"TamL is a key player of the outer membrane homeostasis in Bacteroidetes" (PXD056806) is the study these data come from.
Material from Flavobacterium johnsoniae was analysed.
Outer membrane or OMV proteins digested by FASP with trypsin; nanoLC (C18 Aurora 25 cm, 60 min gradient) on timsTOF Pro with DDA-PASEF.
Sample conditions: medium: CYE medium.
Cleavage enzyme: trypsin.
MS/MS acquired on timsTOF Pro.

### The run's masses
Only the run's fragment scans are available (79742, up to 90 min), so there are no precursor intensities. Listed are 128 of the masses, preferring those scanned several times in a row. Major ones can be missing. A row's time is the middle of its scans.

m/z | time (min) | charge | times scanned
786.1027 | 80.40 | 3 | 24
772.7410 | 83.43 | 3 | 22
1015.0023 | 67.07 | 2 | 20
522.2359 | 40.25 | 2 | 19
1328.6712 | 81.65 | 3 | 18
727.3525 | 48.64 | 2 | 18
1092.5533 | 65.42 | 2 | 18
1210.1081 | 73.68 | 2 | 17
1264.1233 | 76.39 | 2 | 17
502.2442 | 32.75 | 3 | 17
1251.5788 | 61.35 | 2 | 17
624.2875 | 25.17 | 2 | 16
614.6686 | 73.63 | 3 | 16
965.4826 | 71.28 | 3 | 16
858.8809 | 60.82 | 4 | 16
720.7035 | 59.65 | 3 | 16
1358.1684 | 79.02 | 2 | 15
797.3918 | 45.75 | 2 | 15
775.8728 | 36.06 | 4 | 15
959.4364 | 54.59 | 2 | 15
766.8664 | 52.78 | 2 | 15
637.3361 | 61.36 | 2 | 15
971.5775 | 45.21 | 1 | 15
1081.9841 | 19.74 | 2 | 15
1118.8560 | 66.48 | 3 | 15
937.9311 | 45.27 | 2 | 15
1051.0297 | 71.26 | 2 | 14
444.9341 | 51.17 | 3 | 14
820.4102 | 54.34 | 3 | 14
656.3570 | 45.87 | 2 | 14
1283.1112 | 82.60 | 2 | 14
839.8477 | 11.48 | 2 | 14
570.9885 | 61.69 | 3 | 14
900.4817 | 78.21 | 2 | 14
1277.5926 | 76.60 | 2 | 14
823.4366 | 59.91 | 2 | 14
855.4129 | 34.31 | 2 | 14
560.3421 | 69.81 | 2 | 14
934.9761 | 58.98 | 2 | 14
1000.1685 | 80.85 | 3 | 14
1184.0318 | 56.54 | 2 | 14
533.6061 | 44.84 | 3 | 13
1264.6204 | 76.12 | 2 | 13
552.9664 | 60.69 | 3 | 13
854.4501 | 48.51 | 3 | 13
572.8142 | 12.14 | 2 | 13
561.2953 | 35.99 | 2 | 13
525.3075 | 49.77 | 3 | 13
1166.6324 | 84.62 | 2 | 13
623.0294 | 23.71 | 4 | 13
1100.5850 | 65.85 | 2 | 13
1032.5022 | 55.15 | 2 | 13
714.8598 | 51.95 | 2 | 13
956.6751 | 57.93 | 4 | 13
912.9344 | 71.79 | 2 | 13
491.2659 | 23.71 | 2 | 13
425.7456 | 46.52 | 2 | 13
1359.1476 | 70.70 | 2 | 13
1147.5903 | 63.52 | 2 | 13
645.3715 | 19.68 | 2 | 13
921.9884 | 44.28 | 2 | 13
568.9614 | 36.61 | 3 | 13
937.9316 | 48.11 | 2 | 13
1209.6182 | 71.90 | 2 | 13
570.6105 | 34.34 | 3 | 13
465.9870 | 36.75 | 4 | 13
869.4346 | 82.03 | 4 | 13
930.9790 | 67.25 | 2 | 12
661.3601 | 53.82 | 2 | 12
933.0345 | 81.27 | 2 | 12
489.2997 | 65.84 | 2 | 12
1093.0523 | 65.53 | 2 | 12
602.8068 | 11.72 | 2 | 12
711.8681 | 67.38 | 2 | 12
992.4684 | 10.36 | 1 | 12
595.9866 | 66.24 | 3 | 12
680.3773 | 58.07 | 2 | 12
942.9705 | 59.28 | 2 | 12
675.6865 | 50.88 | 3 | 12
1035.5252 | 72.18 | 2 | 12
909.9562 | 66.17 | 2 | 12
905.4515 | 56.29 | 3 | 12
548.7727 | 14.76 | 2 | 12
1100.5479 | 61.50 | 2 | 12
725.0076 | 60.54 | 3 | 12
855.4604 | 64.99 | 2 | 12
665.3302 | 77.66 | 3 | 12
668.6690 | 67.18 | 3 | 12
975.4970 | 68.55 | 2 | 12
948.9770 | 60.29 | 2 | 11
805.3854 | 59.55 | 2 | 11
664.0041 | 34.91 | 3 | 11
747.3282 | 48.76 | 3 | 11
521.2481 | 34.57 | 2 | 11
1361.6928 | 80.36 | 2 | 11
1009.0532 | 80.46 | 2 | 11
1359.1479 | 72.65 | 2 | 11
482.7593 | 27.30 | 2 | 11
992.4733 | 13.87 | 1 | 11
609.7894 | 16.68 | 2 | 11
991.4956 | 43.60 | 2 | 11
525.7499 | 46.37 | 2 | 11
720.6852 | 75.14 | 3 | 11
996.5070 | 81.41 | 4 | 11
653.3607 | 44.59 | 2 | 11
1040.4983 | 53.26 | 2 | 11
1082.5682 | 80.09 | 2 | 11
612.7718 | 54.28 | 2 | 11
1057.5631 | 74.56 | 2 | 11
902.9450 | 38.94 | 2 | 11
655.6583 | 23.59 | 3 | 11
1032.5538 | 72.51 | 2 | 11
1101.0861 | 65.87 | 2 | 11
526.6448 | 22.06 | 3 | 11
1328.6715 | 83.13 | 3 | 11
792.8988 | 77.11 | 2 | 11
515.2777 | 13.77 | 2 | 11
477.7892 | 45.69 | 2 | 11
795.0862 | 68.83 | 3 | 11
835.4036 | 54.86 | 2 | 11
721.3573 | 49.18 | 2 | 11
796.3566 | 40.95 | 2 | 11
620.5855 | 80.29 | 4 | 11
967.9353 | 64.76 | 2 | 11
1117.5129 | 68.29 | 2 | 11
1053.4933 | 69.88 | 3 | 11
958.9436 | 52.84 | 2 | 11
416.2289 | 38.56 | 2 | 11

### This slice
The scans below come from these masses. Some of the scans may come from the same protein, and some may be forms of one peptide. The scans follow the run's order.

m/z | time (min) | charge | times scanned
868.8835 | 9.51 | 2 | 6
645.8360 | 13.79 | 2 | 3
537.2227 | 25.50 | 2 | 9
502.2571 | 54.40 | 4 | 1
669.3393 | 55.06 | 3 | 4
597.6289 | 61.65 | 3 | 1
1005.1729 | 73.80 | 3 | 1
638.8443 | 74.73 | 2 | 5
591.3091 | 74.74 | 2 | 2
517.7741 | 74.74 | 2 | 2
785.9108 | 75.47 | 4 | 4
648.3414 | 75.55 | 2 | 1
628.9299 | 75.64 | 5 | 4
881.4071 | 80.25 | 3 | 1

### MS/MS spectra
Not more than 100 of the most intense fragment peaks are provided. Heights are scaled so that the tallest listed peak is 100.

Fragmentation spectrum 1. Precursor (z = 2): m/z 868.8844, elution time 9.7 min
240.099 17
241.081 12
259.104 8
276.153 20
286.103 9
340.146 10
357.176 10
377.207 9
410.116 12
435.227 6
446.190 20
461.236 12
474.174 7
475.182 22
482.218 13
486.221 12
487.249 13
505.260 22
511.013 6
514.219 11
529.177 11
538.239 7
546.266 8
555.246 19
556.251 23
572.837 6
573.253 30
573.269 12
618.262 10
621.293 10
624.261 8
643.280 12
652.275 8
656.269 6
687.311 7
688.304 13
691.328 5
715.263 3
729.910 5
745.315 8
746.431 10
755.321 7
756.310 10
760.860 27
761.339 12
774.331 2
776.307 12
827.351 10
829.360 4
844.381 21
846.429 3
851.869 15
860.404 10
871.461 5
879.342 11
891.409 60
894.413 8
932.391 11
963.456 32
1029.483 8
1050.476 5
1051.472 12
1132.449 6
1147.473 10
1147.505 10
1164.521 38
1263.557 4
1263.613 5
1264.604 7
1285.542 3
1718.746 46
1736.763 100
Match: SEQEVNSASNAN[+0.9840]AGTEK, 0.95
Source protein: Aminopeptidase N-like protein peptidase family M1 (Fjoh_3437, A5FEB2)
Fragment annotation: 276.153: y2, 357.176: internal-QEV, 377.207: y3, 446.190: a4, 474.174: b4, 482.218: y10^2, 486.221: internal-EQEV, 487.249: y5-H2O, 505.260: y5, 555.246: b5-H2O, 573.253: b5, 688.304: y14-NH3^2, 691.328: y7, 756.310: b7-H2O, 774.331: b7, 827.351: b8-H2O, 932.391: b9, 963.456: y10, 1050.476: y11, 1147.473: y12-NH3, 1164.521: y12, 1263.557: y13, 1285.542: b13-H2O, 1736.763: p

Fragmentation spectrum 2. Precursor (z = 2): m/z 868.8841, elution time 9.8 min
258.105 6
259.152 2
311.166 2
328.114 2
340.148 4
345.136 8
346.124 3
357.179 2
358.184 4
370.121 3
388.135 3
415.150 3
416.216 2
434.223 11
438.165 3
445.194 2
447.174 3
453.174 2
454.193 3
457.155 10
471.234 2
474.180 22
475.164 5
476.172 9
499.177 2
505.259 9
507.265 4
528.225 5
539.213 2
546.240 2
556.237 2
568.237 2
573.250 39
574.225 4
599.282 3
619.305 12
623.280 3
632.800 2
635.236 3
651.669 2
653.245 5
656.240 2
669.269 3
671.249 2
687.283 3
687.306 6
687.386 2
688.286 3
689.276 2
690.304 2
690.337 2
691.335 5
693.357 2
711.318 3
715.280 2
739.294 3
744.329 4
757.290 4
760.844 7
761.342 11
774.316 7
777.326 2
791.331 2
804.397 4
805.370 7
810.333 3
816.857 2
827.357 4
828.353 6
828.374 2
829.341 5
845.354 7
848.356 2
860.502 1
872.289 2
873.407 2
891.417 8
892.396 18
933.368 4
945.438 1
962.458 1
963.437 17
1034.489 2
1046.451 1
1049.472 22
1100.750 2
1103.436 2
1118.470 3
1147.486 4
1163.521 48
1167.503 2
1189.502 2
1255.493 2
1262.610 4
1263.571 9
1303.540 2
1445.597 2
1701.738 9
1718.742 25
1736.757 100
Same precursor as scan 1 and at about the same time. A modification may sit on another residue here, which would move the fragments between the two sites. Recurring here: that scan's b4, b5, b7, y5, y10 and y13.
Match: SEQEVNSASN[+0.9840]ANAGTEK, 0.50; or SEQ[+0.9840]EVNSASNANAGTEK, 0.40
The site of the modification is ambiguous.
Source protein: Aminopeptidase N-like protein peptidase family M1 (Fjoh_3437, A5FEB2)
Fragment annotation, assuming the first: 328.114: b3-NH3, 345.136: b3, 416.216: y4-H2O, 434.223: y4, 457.155: b4-NH3, 474.180: b4, 505.259: y5, 573.250: b5, 619.305: y6, 623.280: y13-H2O^2, 687.306: b6, 690.337: y7, 757.290: b7-NH3, 760.844: y15^2, 761.342: y15^2 iso1, 774.316: b7, 805.370: y8, 816.857: y16-NH3^2, 827.357: b8-H2O, 828.353: b8-NH3, 845.354: b8, 892.396: y9, 945.438: y10-H2O, 963.437: y10, 1118.470: b11, 1147.486: y12-NH3, 1263.571: y13, 1303.540: b13, 1736.757: p

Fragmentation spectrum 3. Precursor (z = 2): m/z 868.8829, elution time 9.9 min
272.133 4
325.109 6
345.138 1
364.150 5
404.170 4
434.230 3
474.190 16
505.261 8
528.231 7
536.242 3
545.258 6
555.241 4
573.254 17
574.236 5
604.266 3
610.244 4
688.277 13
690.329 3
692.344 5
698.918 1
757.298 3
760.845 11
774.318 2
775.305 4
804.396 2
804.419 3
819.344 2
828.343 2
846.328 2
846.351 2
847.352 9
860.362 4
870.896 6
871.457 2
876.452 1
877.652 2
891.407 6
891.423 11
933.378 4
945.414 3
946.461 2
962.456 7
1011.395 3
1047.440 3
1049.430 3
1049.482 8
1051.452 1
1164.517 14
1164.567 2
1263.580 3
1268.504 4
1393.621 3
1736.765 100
The same precursor as scan 1 and at about the same time. A modification may sit on another residue here, which would move the fragments between the two sites. Shared peaks include that scan's b5, y5, y12 and y13.
Match: SEQEVN[+0.9840]SASNANAGTEK, 0.99
Source protein: Aminopeptidase N-like protein peptidase family M1 (Fjoh_3437, A5FEB2)
Fragment annotation: 345.138: b3, 434.230: y4, 474.190: b4, 505.261: y5, 545.258: a5, 555.241: b5-H2O, 573.254: b5, 574.236: y12-NH3^2, 688.277: b6, 690.329: y7, 757.298: b7-H2O, 760.845: y15^2, 775.305: b7, 804.396: y8, 828.343: b8-H2O, 846.351: b8, 860.362: p-NH3^2, 891.423: y9, 933.378: b9, 945.414: y10-NH3, 962.456: y10, 1047.440: b10, 1049.482: y11, 1164.517: y12, 1263.580: y13, 1736.765: p

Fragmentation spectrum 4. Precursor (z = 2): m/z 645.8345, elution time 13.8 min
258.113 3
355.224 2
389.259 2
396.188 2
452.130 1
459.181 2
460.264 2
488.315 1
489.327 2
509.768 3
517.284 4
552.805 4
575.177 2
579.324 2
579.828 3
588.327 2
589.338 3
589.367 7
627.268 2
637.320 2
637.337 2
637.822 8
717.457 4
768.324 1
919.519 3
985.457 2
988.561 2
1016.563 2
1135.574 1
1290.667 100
Match: DAANSDKTVTIR, 0.99
Source protein: Aminopeptidase N-like protein peptidase family M1 (Fjoh_3437, A5FEB2)
Fragment annotation: 258.113: b3, 459.181: b5, 460.264: y8^2, 488.315: y4, 517.284: y9^2, 552.805: y10^2, 579.324: y11-H2O^2, 579.828: y11-H2O^2 iso1, 588.327: y11^2, 589.367: y5, 637.320: p-NH3^2, 717.457: y6, 919.519: y8, 985.457: b10-H2O, 1290.667: p

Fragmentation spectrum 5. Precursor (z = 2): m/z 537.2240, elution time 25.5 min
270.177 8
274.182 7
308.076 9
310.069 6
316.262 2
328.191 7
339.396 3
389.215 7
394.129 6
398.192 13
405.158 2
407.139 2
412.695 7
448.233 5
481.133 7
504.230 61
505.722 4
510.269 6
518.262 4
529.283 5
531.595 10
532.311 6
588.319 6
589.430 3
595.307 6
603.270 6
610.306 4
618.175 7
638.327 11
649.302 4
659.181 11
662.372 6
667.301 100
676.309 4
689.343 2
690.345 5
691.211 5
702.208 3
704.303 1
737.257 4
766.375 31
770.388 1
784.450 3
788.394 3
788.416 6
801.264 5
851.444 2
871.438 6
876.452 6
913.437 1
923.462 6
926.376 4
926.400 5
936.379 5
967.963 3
Match: M[+15.9949]C[+57.0215]VYDDVR, 0.99
Source protein: Aminopeptidase N-like protein peptidase family M1 (Fjoh_3437, A5FEB2)
Fragment annotation: 274.182: y2, 308.076: b2, 389.215: y3, 407.139: b3, 649.302: y5-H2O, 667.301: y5, 766.375: y6, 926.400: y7

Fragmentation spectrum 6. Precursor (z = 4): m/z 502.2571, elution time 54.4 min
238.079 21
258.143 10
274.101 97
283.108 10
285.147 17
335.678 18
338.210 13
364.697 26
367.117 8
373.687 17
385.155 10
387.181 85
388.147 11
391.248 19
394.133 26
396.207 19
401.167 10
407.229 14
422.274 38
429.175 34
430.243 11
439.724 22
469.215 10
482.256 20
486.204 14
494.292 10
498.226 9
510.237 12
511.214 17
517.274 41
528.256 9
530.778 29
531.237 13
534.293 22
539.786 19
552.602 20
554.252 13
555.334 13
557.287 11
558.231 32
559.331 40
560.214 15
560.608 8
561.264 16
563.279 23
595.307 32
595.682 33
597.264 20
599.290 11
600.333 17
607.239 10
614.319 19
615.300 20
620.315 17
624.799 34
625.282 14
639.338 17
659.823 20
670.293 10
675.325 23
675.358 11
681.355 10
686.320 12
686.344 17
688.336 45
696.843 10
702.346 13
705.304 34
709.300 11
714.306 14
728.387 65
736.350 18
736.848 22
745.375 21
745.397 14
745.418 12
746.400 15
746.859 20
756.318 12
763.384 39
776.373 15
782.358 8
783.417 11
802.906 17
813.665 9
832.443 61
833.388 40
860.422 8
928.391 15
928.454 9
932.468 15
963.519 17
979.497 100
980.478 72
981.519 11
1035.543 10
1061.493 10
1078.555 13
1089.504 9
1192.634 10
Match: SGELINGQEVFSADHFKK, 0.99
Source protein: Aminopeptidase N-like protein peptidase family M1 (Fjoh_3437, A5FEB2)
Fragment annotation: 274.101: b3, 364.697: y6-NH3^2, 387.181: b4, 422.274: y3, 482.256: b5-H2O, 528.256: internal-DHFK, 530.778: y9-H2O^2, 539.786: y9^2, 559.331: y4, 595.307: y10-H2O^2, 614.319: b6, 659.823: y11-NH3^2, 688.336: y12-NH3^2, 696.843: y12^2, 728.387: y6-NH3, 745.397: y6, 782.358: b8-NH3, 832.443: y7, 928.454: b9, 979.497: y8, 1078.555: y9

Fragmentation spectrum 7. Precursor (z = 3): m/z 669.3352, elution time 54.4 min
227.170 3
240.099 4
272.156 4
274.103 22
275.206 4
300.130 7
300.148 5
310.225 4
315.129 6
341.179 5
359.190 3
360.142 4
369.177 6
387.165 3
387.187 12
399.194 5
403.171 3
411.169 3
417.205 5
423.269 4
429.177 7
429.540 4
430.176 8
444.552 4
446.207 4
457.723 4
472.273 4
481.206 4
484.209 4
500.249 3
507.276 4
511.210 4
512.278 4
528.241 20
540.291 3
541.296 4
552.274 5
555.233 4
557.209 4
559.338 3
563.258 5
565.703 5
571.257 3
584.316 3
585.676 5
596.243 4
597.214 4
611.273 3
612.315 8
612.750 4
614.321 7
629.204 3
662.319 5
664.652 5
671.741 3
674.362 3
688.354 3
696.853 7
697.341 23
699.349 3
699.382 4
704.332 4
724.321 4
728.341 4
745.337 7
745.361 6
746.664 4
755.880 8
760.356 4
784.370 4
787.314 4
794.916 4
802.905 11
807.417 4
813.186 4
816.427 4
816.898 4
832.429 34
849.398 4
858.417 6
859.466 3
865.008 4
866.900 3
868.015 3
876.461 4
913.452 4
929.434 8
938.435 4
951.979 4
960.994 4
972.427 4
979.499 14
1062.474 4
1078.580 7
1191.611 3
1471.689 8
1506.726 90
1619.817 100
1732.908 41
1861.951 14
The same neutral mass as scan 6, in a different charge state and at about the same time. Recurring here: that scan's b3, b4, b6, y4, y7, y8, y9 and y12^2.
Match: SGELINGQEVFSADHFKK, 0.99
Source protein: Aminopeptidase N-like protein peptidase family M1 (Fjoh_3437, A5FEB2)
Fragment annotation: 274.103: b3, 275.206: y2, 300.130: internal-NGQ, 315.129: internal-GQE, 359.190: a4, 369.177: b4-H2O, 387.187: b4, 559.338: y4, 614.321: b6, 674.362: y5, 696.853: y12^2, 745.361: y13-NH3^2, 784.370: b15-NH3^2, 832.429: y7, 979.499: y8, 1078.580: y9, 1506.726: y13, 1619.817: y14, 1732.908: y15, 1861.951: y16

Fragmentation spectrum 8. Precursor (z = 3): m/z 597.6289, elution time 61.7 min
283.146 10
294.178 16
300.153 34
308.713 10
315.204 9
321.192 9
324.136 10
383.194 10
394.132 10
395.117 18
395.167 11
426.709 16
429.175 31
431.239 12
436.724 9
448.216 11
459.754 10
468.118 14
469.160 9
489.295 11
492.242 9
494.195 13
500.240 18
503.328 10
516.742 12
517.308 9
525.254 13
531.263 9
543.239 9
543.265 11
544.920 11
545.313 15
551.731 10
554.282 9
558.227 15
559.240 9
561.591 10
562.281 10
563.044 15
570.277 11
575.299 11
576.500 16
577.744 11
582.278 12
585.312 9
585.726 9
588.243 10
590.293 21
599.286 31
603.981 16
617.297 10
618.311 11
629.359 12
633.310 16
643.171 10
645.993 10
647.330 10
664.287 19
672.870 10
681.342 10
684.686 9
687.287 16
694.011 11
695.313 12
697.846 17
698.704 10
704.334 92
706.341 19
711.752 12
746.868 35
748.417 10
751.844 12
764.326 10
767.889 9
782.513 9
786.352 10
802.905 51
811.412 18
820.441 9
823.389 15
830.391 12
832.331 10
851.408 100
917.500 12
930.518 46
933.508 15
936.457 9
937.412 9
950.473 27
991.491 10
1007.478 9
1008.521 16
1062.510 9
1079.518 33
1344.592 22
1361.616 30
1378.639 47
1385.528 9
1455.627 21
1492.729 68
Match: GELINGQEVFSADHFK, 0.99
Source protein: Aminopeptidase N-like protein peptidase family M1 (Fjoh_3437, A5FEB2)
Fragment annotation: 294.178: y2, 300.153: b3, 431.239: y3, 531.263: y9-H2O^2, 599.286: y5-H2O, 617.297: y5, 704.334: y6, 802.905: y14^2, 823.389: b8-H2O, 851.408: y7, 950.473: y8, 1062.510: y9-NH3, 1079.518: y9, 1361.616: y12-NH3, 1378.639: y12

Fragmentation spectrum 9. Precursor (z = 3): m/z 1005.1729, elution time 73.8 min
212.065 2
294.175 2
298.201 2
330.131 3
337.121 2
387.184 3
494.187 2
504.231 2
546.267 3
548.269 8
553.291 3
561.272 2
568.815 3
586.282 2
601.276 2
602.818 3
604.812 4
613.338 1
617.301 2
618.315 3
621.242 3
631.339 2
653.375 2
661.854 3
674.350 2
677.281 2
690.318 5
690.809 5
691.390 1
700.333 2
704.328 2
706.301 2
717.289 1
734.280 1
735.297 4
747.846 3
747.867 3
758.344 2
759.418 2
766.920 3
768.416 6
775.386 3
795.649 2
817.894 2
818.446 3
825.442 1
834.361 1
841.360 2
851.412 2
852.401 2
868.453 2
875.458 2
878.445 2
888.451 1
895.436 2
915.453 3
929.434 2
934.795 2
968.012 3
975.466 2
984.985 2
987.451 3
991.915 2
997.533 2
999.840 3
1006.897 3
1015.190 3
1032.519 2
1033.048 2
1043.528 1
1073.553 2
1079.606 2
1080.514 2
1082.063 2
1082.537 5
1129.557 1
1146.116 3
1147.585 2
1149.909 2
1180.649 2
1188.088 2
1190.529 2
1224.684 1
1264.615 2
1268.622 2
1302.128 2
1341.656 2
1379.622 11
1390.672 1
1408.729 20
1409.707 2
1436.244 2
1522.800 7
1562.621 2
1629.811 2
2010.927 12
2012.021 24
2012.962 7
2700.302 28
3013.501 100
Against scan 8, this peptide measures about 1222.63 Da heavier. Shared peaks include that scan's y2, y5, y6 and y7.
Match: LTVPGNHFVVASGELIN[+0.9840]GQEVFSADHFK, 0.90
Source protein: Aminopeptidase N-like protein peptidase family M1 (Fjoh_3437, A5FEB2)
Fragment annotation: 294.175: y2, 546.267: y4, 602.818: b12-H2O^2, 617.301: y5, 631.339: b13-H2O^2, 690.318: y12^2, 704.328: y6, 851.412: y7, 875.458: b17^2, 968.012: b19^2, 975.466: y18^2, 1032.519: b20^2, 1073.553: b21-NH3^2, 1082.063: b21^2, 1190.529: y10-NH3, 1264.615: y11, 1302.128: y24^2, 1341.656: y25-H2O^2, 1379.622: y12, 1408.729: b14, 2700.302: y25, 3013.501: p

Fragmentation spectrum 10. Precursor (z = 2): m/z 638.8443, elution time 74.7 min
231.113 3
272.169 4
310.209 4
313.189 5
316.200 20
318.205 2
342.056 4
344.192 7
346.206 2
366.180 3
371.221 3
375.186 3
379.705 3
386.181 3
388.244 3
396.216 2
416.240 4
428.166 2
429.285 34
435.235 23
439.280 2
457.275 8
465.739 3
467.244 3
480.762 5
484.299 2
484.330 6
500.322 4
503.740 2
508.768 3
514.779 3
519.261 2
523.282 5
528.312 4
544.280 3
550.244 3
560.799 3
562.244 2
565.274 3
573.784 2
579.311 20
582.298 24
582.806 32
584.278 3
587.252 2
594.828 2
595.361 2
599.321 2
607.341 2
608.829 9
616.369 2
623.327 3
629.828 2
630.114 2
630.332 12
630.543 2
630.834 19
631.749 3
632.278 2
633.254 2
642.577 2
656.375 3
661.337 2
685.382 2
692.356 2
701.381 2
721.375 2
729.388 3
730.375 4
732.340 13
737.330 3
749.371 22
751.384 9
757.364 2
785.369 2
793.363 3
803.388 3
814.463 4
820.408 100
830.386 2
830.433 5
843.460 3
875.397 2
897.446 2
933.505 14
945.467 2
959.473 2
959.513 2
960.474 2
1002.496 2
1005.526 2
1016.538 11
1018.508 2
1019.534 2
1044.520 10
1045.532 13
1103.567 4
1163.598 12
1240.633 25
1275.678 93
Match: IFT[-18.0106]IAQWYPR, 0.90
Source protein: Aminopeptidase N-like protein peptidase family M1 (Fjoh_3437, A5FEB2)
Fragment annotation: 272.169: y2, 313.189: internal-IAQ, 316.200: a3, 344.192: b3, 375.186: y5^2, 386.181: internal-AQW, 429.285: a4, 435.235: y3, 457.275: b4, 467.244: y7^2, 500.322: a5, 508.768: y8^2, 528.312: b5, 573.784: y9-NH3^2, 582.298: y9^2, 629.828: p-H2O^2, 630.332: p-NH3^2, 656.375: b6, 732.340: y5-NH3, 749.371: y5, 803.388: y6-NH3, 820.408: y6, 933.505: y7, 1005.526: b8, 1016.538: y8, 1163.598: y9

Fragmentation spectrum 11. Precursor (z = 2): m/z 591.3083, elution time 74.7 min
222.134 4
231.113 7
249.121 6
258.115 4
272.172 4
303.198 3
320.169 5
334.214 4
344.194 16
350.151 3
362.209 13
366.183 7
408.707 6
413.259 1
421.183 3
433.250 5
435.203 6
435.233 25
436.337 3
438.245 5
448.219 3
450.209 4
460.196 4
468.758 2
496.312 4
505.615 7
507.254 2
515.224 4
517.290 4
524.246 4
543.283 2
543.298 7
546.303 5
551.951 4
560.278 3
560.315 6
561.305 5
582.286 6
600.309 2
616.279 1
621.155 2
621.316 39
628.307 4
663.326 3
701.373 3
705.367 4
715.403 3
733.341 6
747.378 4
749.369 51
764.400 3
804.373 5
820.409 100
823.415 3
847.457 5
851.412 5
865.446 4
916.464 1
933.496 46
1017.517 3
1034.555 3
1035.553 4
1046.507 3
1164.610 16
Against scan 10, this peptide measures about 95.07 Da lighter. Shared peaks include that scan's y2, y3, y5, y6 and y7. Shifted by that mass: that scan's b3 to 249.121 (b2 here), b4 to 362.209 (b3 here), b5 to 433.250 (b4 here), b6 to 561.305 (b5 here).
Match: FTIAQWYPR, 0.99
Source protein: Aminopeptidase N-like protein peptidase family M1 (Fjoh_3437, A5FEB2)
Fragment annotation: 231.113: b2-H2O, 249.121: b2, 272.172: y2, 334.214: a3, 344.194: b3-H2O, 350.151: internal-WY, 362.209: b3, 433.250: b4, 435.233: y3, 543.298: b5-H2O, 561.305: b5, 621.316: y4, 747.378: b6, 749.369: y5, 820.409: y6, 916.464: y7-NH3, 933.496: y7, 1017.517: y8-NH3, 1034.555: y8

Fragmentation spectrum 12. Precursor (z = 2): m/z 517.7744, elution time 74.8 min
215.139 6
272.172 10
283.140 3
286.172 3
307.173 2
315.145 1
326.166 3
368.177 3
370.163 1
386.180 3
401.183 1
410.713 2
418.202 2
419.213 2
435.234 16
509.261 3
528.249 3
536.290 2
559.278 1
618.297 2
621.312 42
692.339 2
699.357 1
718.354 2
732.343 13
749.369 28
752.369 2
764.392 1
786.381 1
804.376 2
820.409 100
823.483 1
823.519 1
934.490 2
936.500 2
Against scan 11, this peptide measures about 147.07 Da lighter. Shared peaks include that scan's y2, y3, y4, y5 and y6. Moved by the same mass: scan 11's b3 to 215.139 (b2 here).
Match: TIAQWYPR, 0.99
Source protein: Aminopeptidase N-like protein peptidase family M1 (Fjoh_3437, A5FEB2)
Fragment annotation: 215.139: b2, 272.172: y2, 286.172: b3, 315.145: internal-QW, 386.180: internal-AQW, 410.713: y6^2, 418.202: y3-NH3, 435.234: y3, 509.261: p-NH3^2, 621.312: y4, 732.343: y5-NH3, 749.369: y5, 820.409: y6

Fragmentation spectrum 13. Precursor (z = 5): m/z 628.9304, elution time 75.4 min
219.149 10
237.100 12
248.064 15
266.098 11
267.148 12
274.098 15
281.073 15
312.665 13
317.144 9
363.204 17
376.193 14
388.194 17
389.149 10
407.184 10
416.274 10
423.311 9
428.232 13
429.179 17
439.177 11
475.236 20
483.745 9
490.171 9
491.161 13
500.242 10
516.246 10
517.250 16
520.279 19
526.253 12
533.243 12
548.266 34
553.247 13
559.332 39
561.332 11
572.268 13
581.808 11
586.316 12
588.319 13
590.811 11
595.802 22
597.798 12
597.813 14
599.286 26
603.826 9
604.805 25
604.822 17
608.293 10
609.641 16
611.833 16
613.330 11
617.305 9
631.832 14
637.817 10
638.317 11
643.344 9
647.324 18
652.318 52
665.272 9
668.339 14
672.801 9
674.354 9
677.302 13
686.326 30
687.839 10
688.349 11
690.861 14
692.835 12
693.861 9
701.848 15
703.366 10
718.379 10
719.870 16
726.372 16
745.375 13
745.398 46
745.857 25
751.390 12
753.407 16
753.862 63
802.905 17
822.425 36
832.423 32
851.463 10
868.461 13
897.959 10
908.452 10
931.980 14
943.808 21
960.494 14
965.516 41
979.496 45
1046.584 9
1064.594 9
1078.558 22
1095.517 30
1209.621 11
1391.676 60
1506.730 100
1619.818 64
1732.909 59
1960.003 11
Compared with scan 6, the neutral mass is about 1134.62 Da heavier. The peaks in common include scan 6's y4, y6, y8 and y9.
Match: LTVPGNHFVVASGELINGQEVFSADHFKK, 0.90
Source protein: Aminopeptidase N-like protein peptidase family M1 (Fjoh_3437, A5FEB2)
Fragment annotation: 553.247: internal-PGNHF, 559.332: y4, 595.802: y10-NH3^2, 611.833: b12^2, 631.832: b13-NH3^2, 652.318: internal-PGNHFV, 668.339: y11^2, 674.354: y5, 687.839: y12-H2O^2, 745.398: y6, 753.862: y13^2, 832.423: y7, 965.516: b9, 979.496: y8, 1046.584: b10-H2O, 1064.594: b10, 1078.558: y9, 1391.676: b14-NH3, 1506.730: y13, 1619.818: y14, 1732.909: y15

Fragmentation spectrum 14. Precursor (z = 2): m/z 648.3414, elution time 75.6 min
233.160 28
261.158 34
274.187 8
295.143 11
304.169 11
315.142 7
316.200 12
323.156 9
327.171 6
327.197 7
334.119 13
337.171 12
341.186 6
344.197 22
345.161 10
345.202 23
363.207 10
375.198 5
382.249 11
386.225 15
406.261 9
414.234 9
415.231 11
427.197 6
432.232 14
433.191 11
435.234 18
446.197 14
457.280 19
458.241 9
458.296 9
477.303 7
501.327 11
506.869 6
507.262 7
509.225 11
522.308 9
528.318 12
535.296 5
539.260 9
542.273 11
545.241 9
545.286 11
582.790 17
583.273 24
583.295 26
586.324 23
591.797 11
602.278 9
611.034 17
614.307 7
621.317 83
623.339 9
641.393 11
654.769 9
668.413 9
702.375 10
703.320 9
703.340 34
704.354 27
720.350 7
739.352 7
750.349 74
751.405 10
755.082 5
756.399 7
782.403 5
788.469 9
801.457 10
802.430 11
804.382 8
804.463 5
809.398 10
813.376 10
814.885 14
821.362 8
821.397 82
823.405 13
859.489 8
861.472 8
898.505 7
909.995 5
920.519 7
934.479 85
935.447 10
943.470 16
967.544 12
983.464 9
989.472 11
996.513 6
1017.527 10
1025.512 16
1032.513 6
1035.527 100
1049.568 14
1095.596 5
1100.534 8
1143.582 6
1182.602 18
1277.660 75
Relative to scan 10, the neutral mass is about 18.99 Da heavier. The peaks in common include that scan's y3. Shifted by that mass, divided by the ion's charge: that scan's y8 to 1035.527, y9 to 1182.602, y9^2 to 591.797.
Match: IFTIAQ[+0.9840]WYPR, 0.99
Source protein: Aminopeptidase N-like protein peptidase family M1 (Fjoh_3437, A5FEB2)
Fragment annotation: 261.158: b2, 344.197: b3-H2O, 435.234: y3, 457.280: b4-H2O, 528.318: b5-H2O, 582.790: y9-H2O^2, 583.295: y9-NH3^2, 591.797: y9^2, 621.317: y4, 750.349: y5, 804.382: y6-NH3, 821.397: y6, 934.479: y7, 1017.527: y8-H2O, 1035.527: y8, 1182.602: y9

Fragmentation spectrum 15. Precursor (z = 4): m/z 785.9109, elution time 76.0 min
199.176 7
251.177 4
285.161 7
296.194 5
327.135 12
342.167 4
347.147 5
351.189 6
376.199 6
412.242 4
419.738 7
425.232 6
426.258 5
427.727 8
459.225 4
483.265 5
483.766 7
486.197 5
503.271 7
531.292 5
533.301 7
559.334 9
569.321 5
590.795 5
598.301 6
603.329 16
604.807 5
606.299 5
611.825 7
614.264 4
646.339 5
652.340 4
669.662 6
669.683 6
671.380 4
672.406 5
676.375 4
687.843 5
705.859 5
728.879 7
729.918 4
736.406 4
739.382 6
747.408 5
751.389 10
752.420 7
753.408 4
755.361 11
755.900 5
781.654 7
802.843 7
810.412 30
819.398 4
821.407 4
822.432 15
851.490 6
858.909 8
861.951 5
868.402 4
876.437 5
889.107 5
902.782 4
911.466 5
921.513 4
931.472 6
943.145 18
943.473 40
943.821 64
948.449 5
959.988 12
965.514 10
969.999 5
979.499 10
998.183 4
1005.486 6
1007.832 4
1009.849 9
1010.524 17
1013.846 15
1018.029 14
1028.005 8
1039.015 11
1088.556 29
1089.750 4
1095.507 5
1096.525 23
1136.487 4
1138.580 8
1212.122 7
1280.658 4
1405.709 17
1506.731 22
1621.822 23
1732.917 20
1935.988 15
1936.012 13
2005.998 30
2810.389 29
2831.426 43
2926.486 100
Same neutral mass as scan 13, at another charge. Recurring here: that scan's b9, y4, y8, y13 and y15.
Match: LTVPGNHFVVASGELINGQEVFSADHFKK, 0.90
Source protein: Aminopeptidase N-like protein peptidase family M1 (Fjoh_3437, A5FEB2)
Fragment annotation: 296.194: b3-H2O, 351.189: b7-H2O^2, 483.265: b9^2, 559.334: y4, 687.843: y12-H2O^2, 781.654: p-NH3^4, 810.412: y14^2, 931.472: y16^2, 943.145: y26^3, 943.473: y26^3 iso1, 959.988: y17^2, 965.514: b9, 979.499: y8, 1009.849: y28^3, 1039.015: y19^2, 1088.556: y20^2, 1405.709: y26-NH3^2, 1506.731: y13, 1732.917: y15, 2005.998: y18, 2810.389: y26-NH3, 2926.486: y27

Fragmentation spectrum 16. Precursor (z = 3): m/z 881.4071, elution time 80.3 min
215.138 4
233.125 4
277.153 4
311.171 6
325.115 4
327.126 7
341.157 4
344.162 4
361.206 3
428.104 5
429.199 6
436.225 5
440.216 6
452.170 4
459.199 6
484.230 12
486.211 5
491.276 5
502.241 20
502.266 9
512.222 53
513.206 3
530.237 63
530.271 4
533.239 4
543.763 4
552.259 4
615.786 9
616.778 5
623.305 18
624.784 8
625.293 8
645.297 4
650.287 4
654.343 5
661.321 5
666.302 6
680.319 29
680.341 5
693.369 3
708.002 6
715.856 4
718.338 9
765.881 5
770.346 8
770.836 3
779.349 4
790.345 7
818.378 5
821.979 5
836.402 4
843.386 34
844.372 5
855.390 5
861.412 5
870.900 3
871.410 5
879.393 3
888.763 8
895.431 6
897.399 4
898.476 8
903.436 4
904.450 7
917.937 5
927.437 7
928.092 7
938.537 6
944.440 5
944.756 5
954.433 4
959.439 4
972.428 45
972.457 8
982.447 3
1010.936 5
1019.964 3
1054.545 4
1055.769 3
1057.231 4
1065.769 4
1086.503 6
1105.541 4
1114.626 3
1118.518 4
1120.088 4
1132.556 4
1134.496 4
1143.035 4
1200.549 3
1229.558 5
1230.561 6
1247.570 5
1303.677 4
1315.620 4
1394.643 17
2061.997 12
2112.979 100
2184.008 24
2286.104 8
Match: GWNTAPYLGASEFYLEYGDFDVK, 0.99
Source protein: Aminopeptidase N-like protein peptidase family M1 (Fjoh_3437, A5FEB2)
Fragment annotation: 277.153: internal-YL, 361.206: y3, 459.199: b4, 502.241: a5, 502.266: internal-PYLGA, 512.222: b5-H2O, 513.206: b5-NH3, 530.237: b5, 615.786: y10-H2O^2, 623.305: y5, 624.784: y10^2, 680.319: y6, 790.345: b7, 843.386: y7, 903.436: b8, 917.937: y16-H2O^2, 954.433: y8-H2O, 972.428: y8, 1118.518: b11, 1143.035: y20^2, 1229.558: b12-H2O, 1230.561: b12-NH3, 1247.570: b12, 1394.643: b13, 2112.979: y18, 2184.008: y19

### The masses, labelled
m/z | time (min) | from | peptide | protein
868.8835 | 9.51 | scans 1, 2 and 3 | SEQEVN[+0.9840]SASNANAGTEK | Aminopeptidase N-like protein peptidase family M1 (A5FEB2)
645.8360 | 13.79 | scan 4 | DAANSDKTVTIR | Aminopeptidase N-like protein peptidase family M1 (A5FEB2)
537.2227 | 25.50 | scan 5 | M[+15.9949]C[+57.0215]VYDDVR | Aminopeptidase N-like protein peptidase family M1 (A5FEB2)
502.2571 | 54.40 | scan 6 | SGELINGQEVFSADHFKK | Aminopeptidase N-like protein peptidase family M1 (A5FEB2)
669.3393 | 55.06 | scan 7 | SGELINGQEVFSADHFKK | Aminopeptidase N-like protein peptidase family M1 (A5FEB2)
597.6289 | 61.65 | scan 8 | GELINGQEVFSADHFK | Aminopeptidase N-like protein peptidase family M1 (A5FEB2)
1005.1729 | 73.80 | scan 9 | LTVPGNHFVVASGELIN[+0.9840]GQEVFSADHFK | Aminopeptidase N-like protein peptidase family M1 (A5FEB2)
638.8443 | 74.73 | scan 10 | IFT[-18.0106]IAQWYPR | Aminopeptidase N-like protein peptidase family M1 (A5FEB2)
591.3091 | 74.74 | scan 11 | FTIAQWYPR | Aminopeptidase N-like protein peptidase family M1 (A5FEB2)
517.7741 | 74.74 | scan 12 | TIAQWYPR | Aminopeptidase N-like protein peptidase family M1 (A5FEB2)
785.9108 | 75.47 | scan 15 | LTVPGNHFVVASGELINGQEVFSADHFKK | Aminopeptidase N-like protein peptidase family M1 (A5FEB2)
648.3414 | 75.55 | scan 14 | IFTIAQ[+0.9840]WYPR | Aminopeptidase N-like protein peptidase family M1 (A5FEB2)
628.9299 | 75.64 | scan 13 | LTVPGNHFVVASGELINGQEVFSADHFKK | Aminopeptidase N-like protein peptidase family M1 (A5FEB2)
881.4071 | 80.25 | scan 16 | GWNTAPYLGASEFYLEYGDFDVK | Aminopeptidase N-like protein peptidase family M1 (A5FEB2)

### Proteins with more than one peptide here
- Scans 1, 2, 3, 4, 5, 6, 7, 8, 9, 10, 11, 12, 13, 14, 15 and 16: 11 peptides of Aminopeptidase N-like protein peptidase family M1 (Fjoh_3437, A5FEB2). These scans cover residues 214-283 and 286-314 of its 756 residues.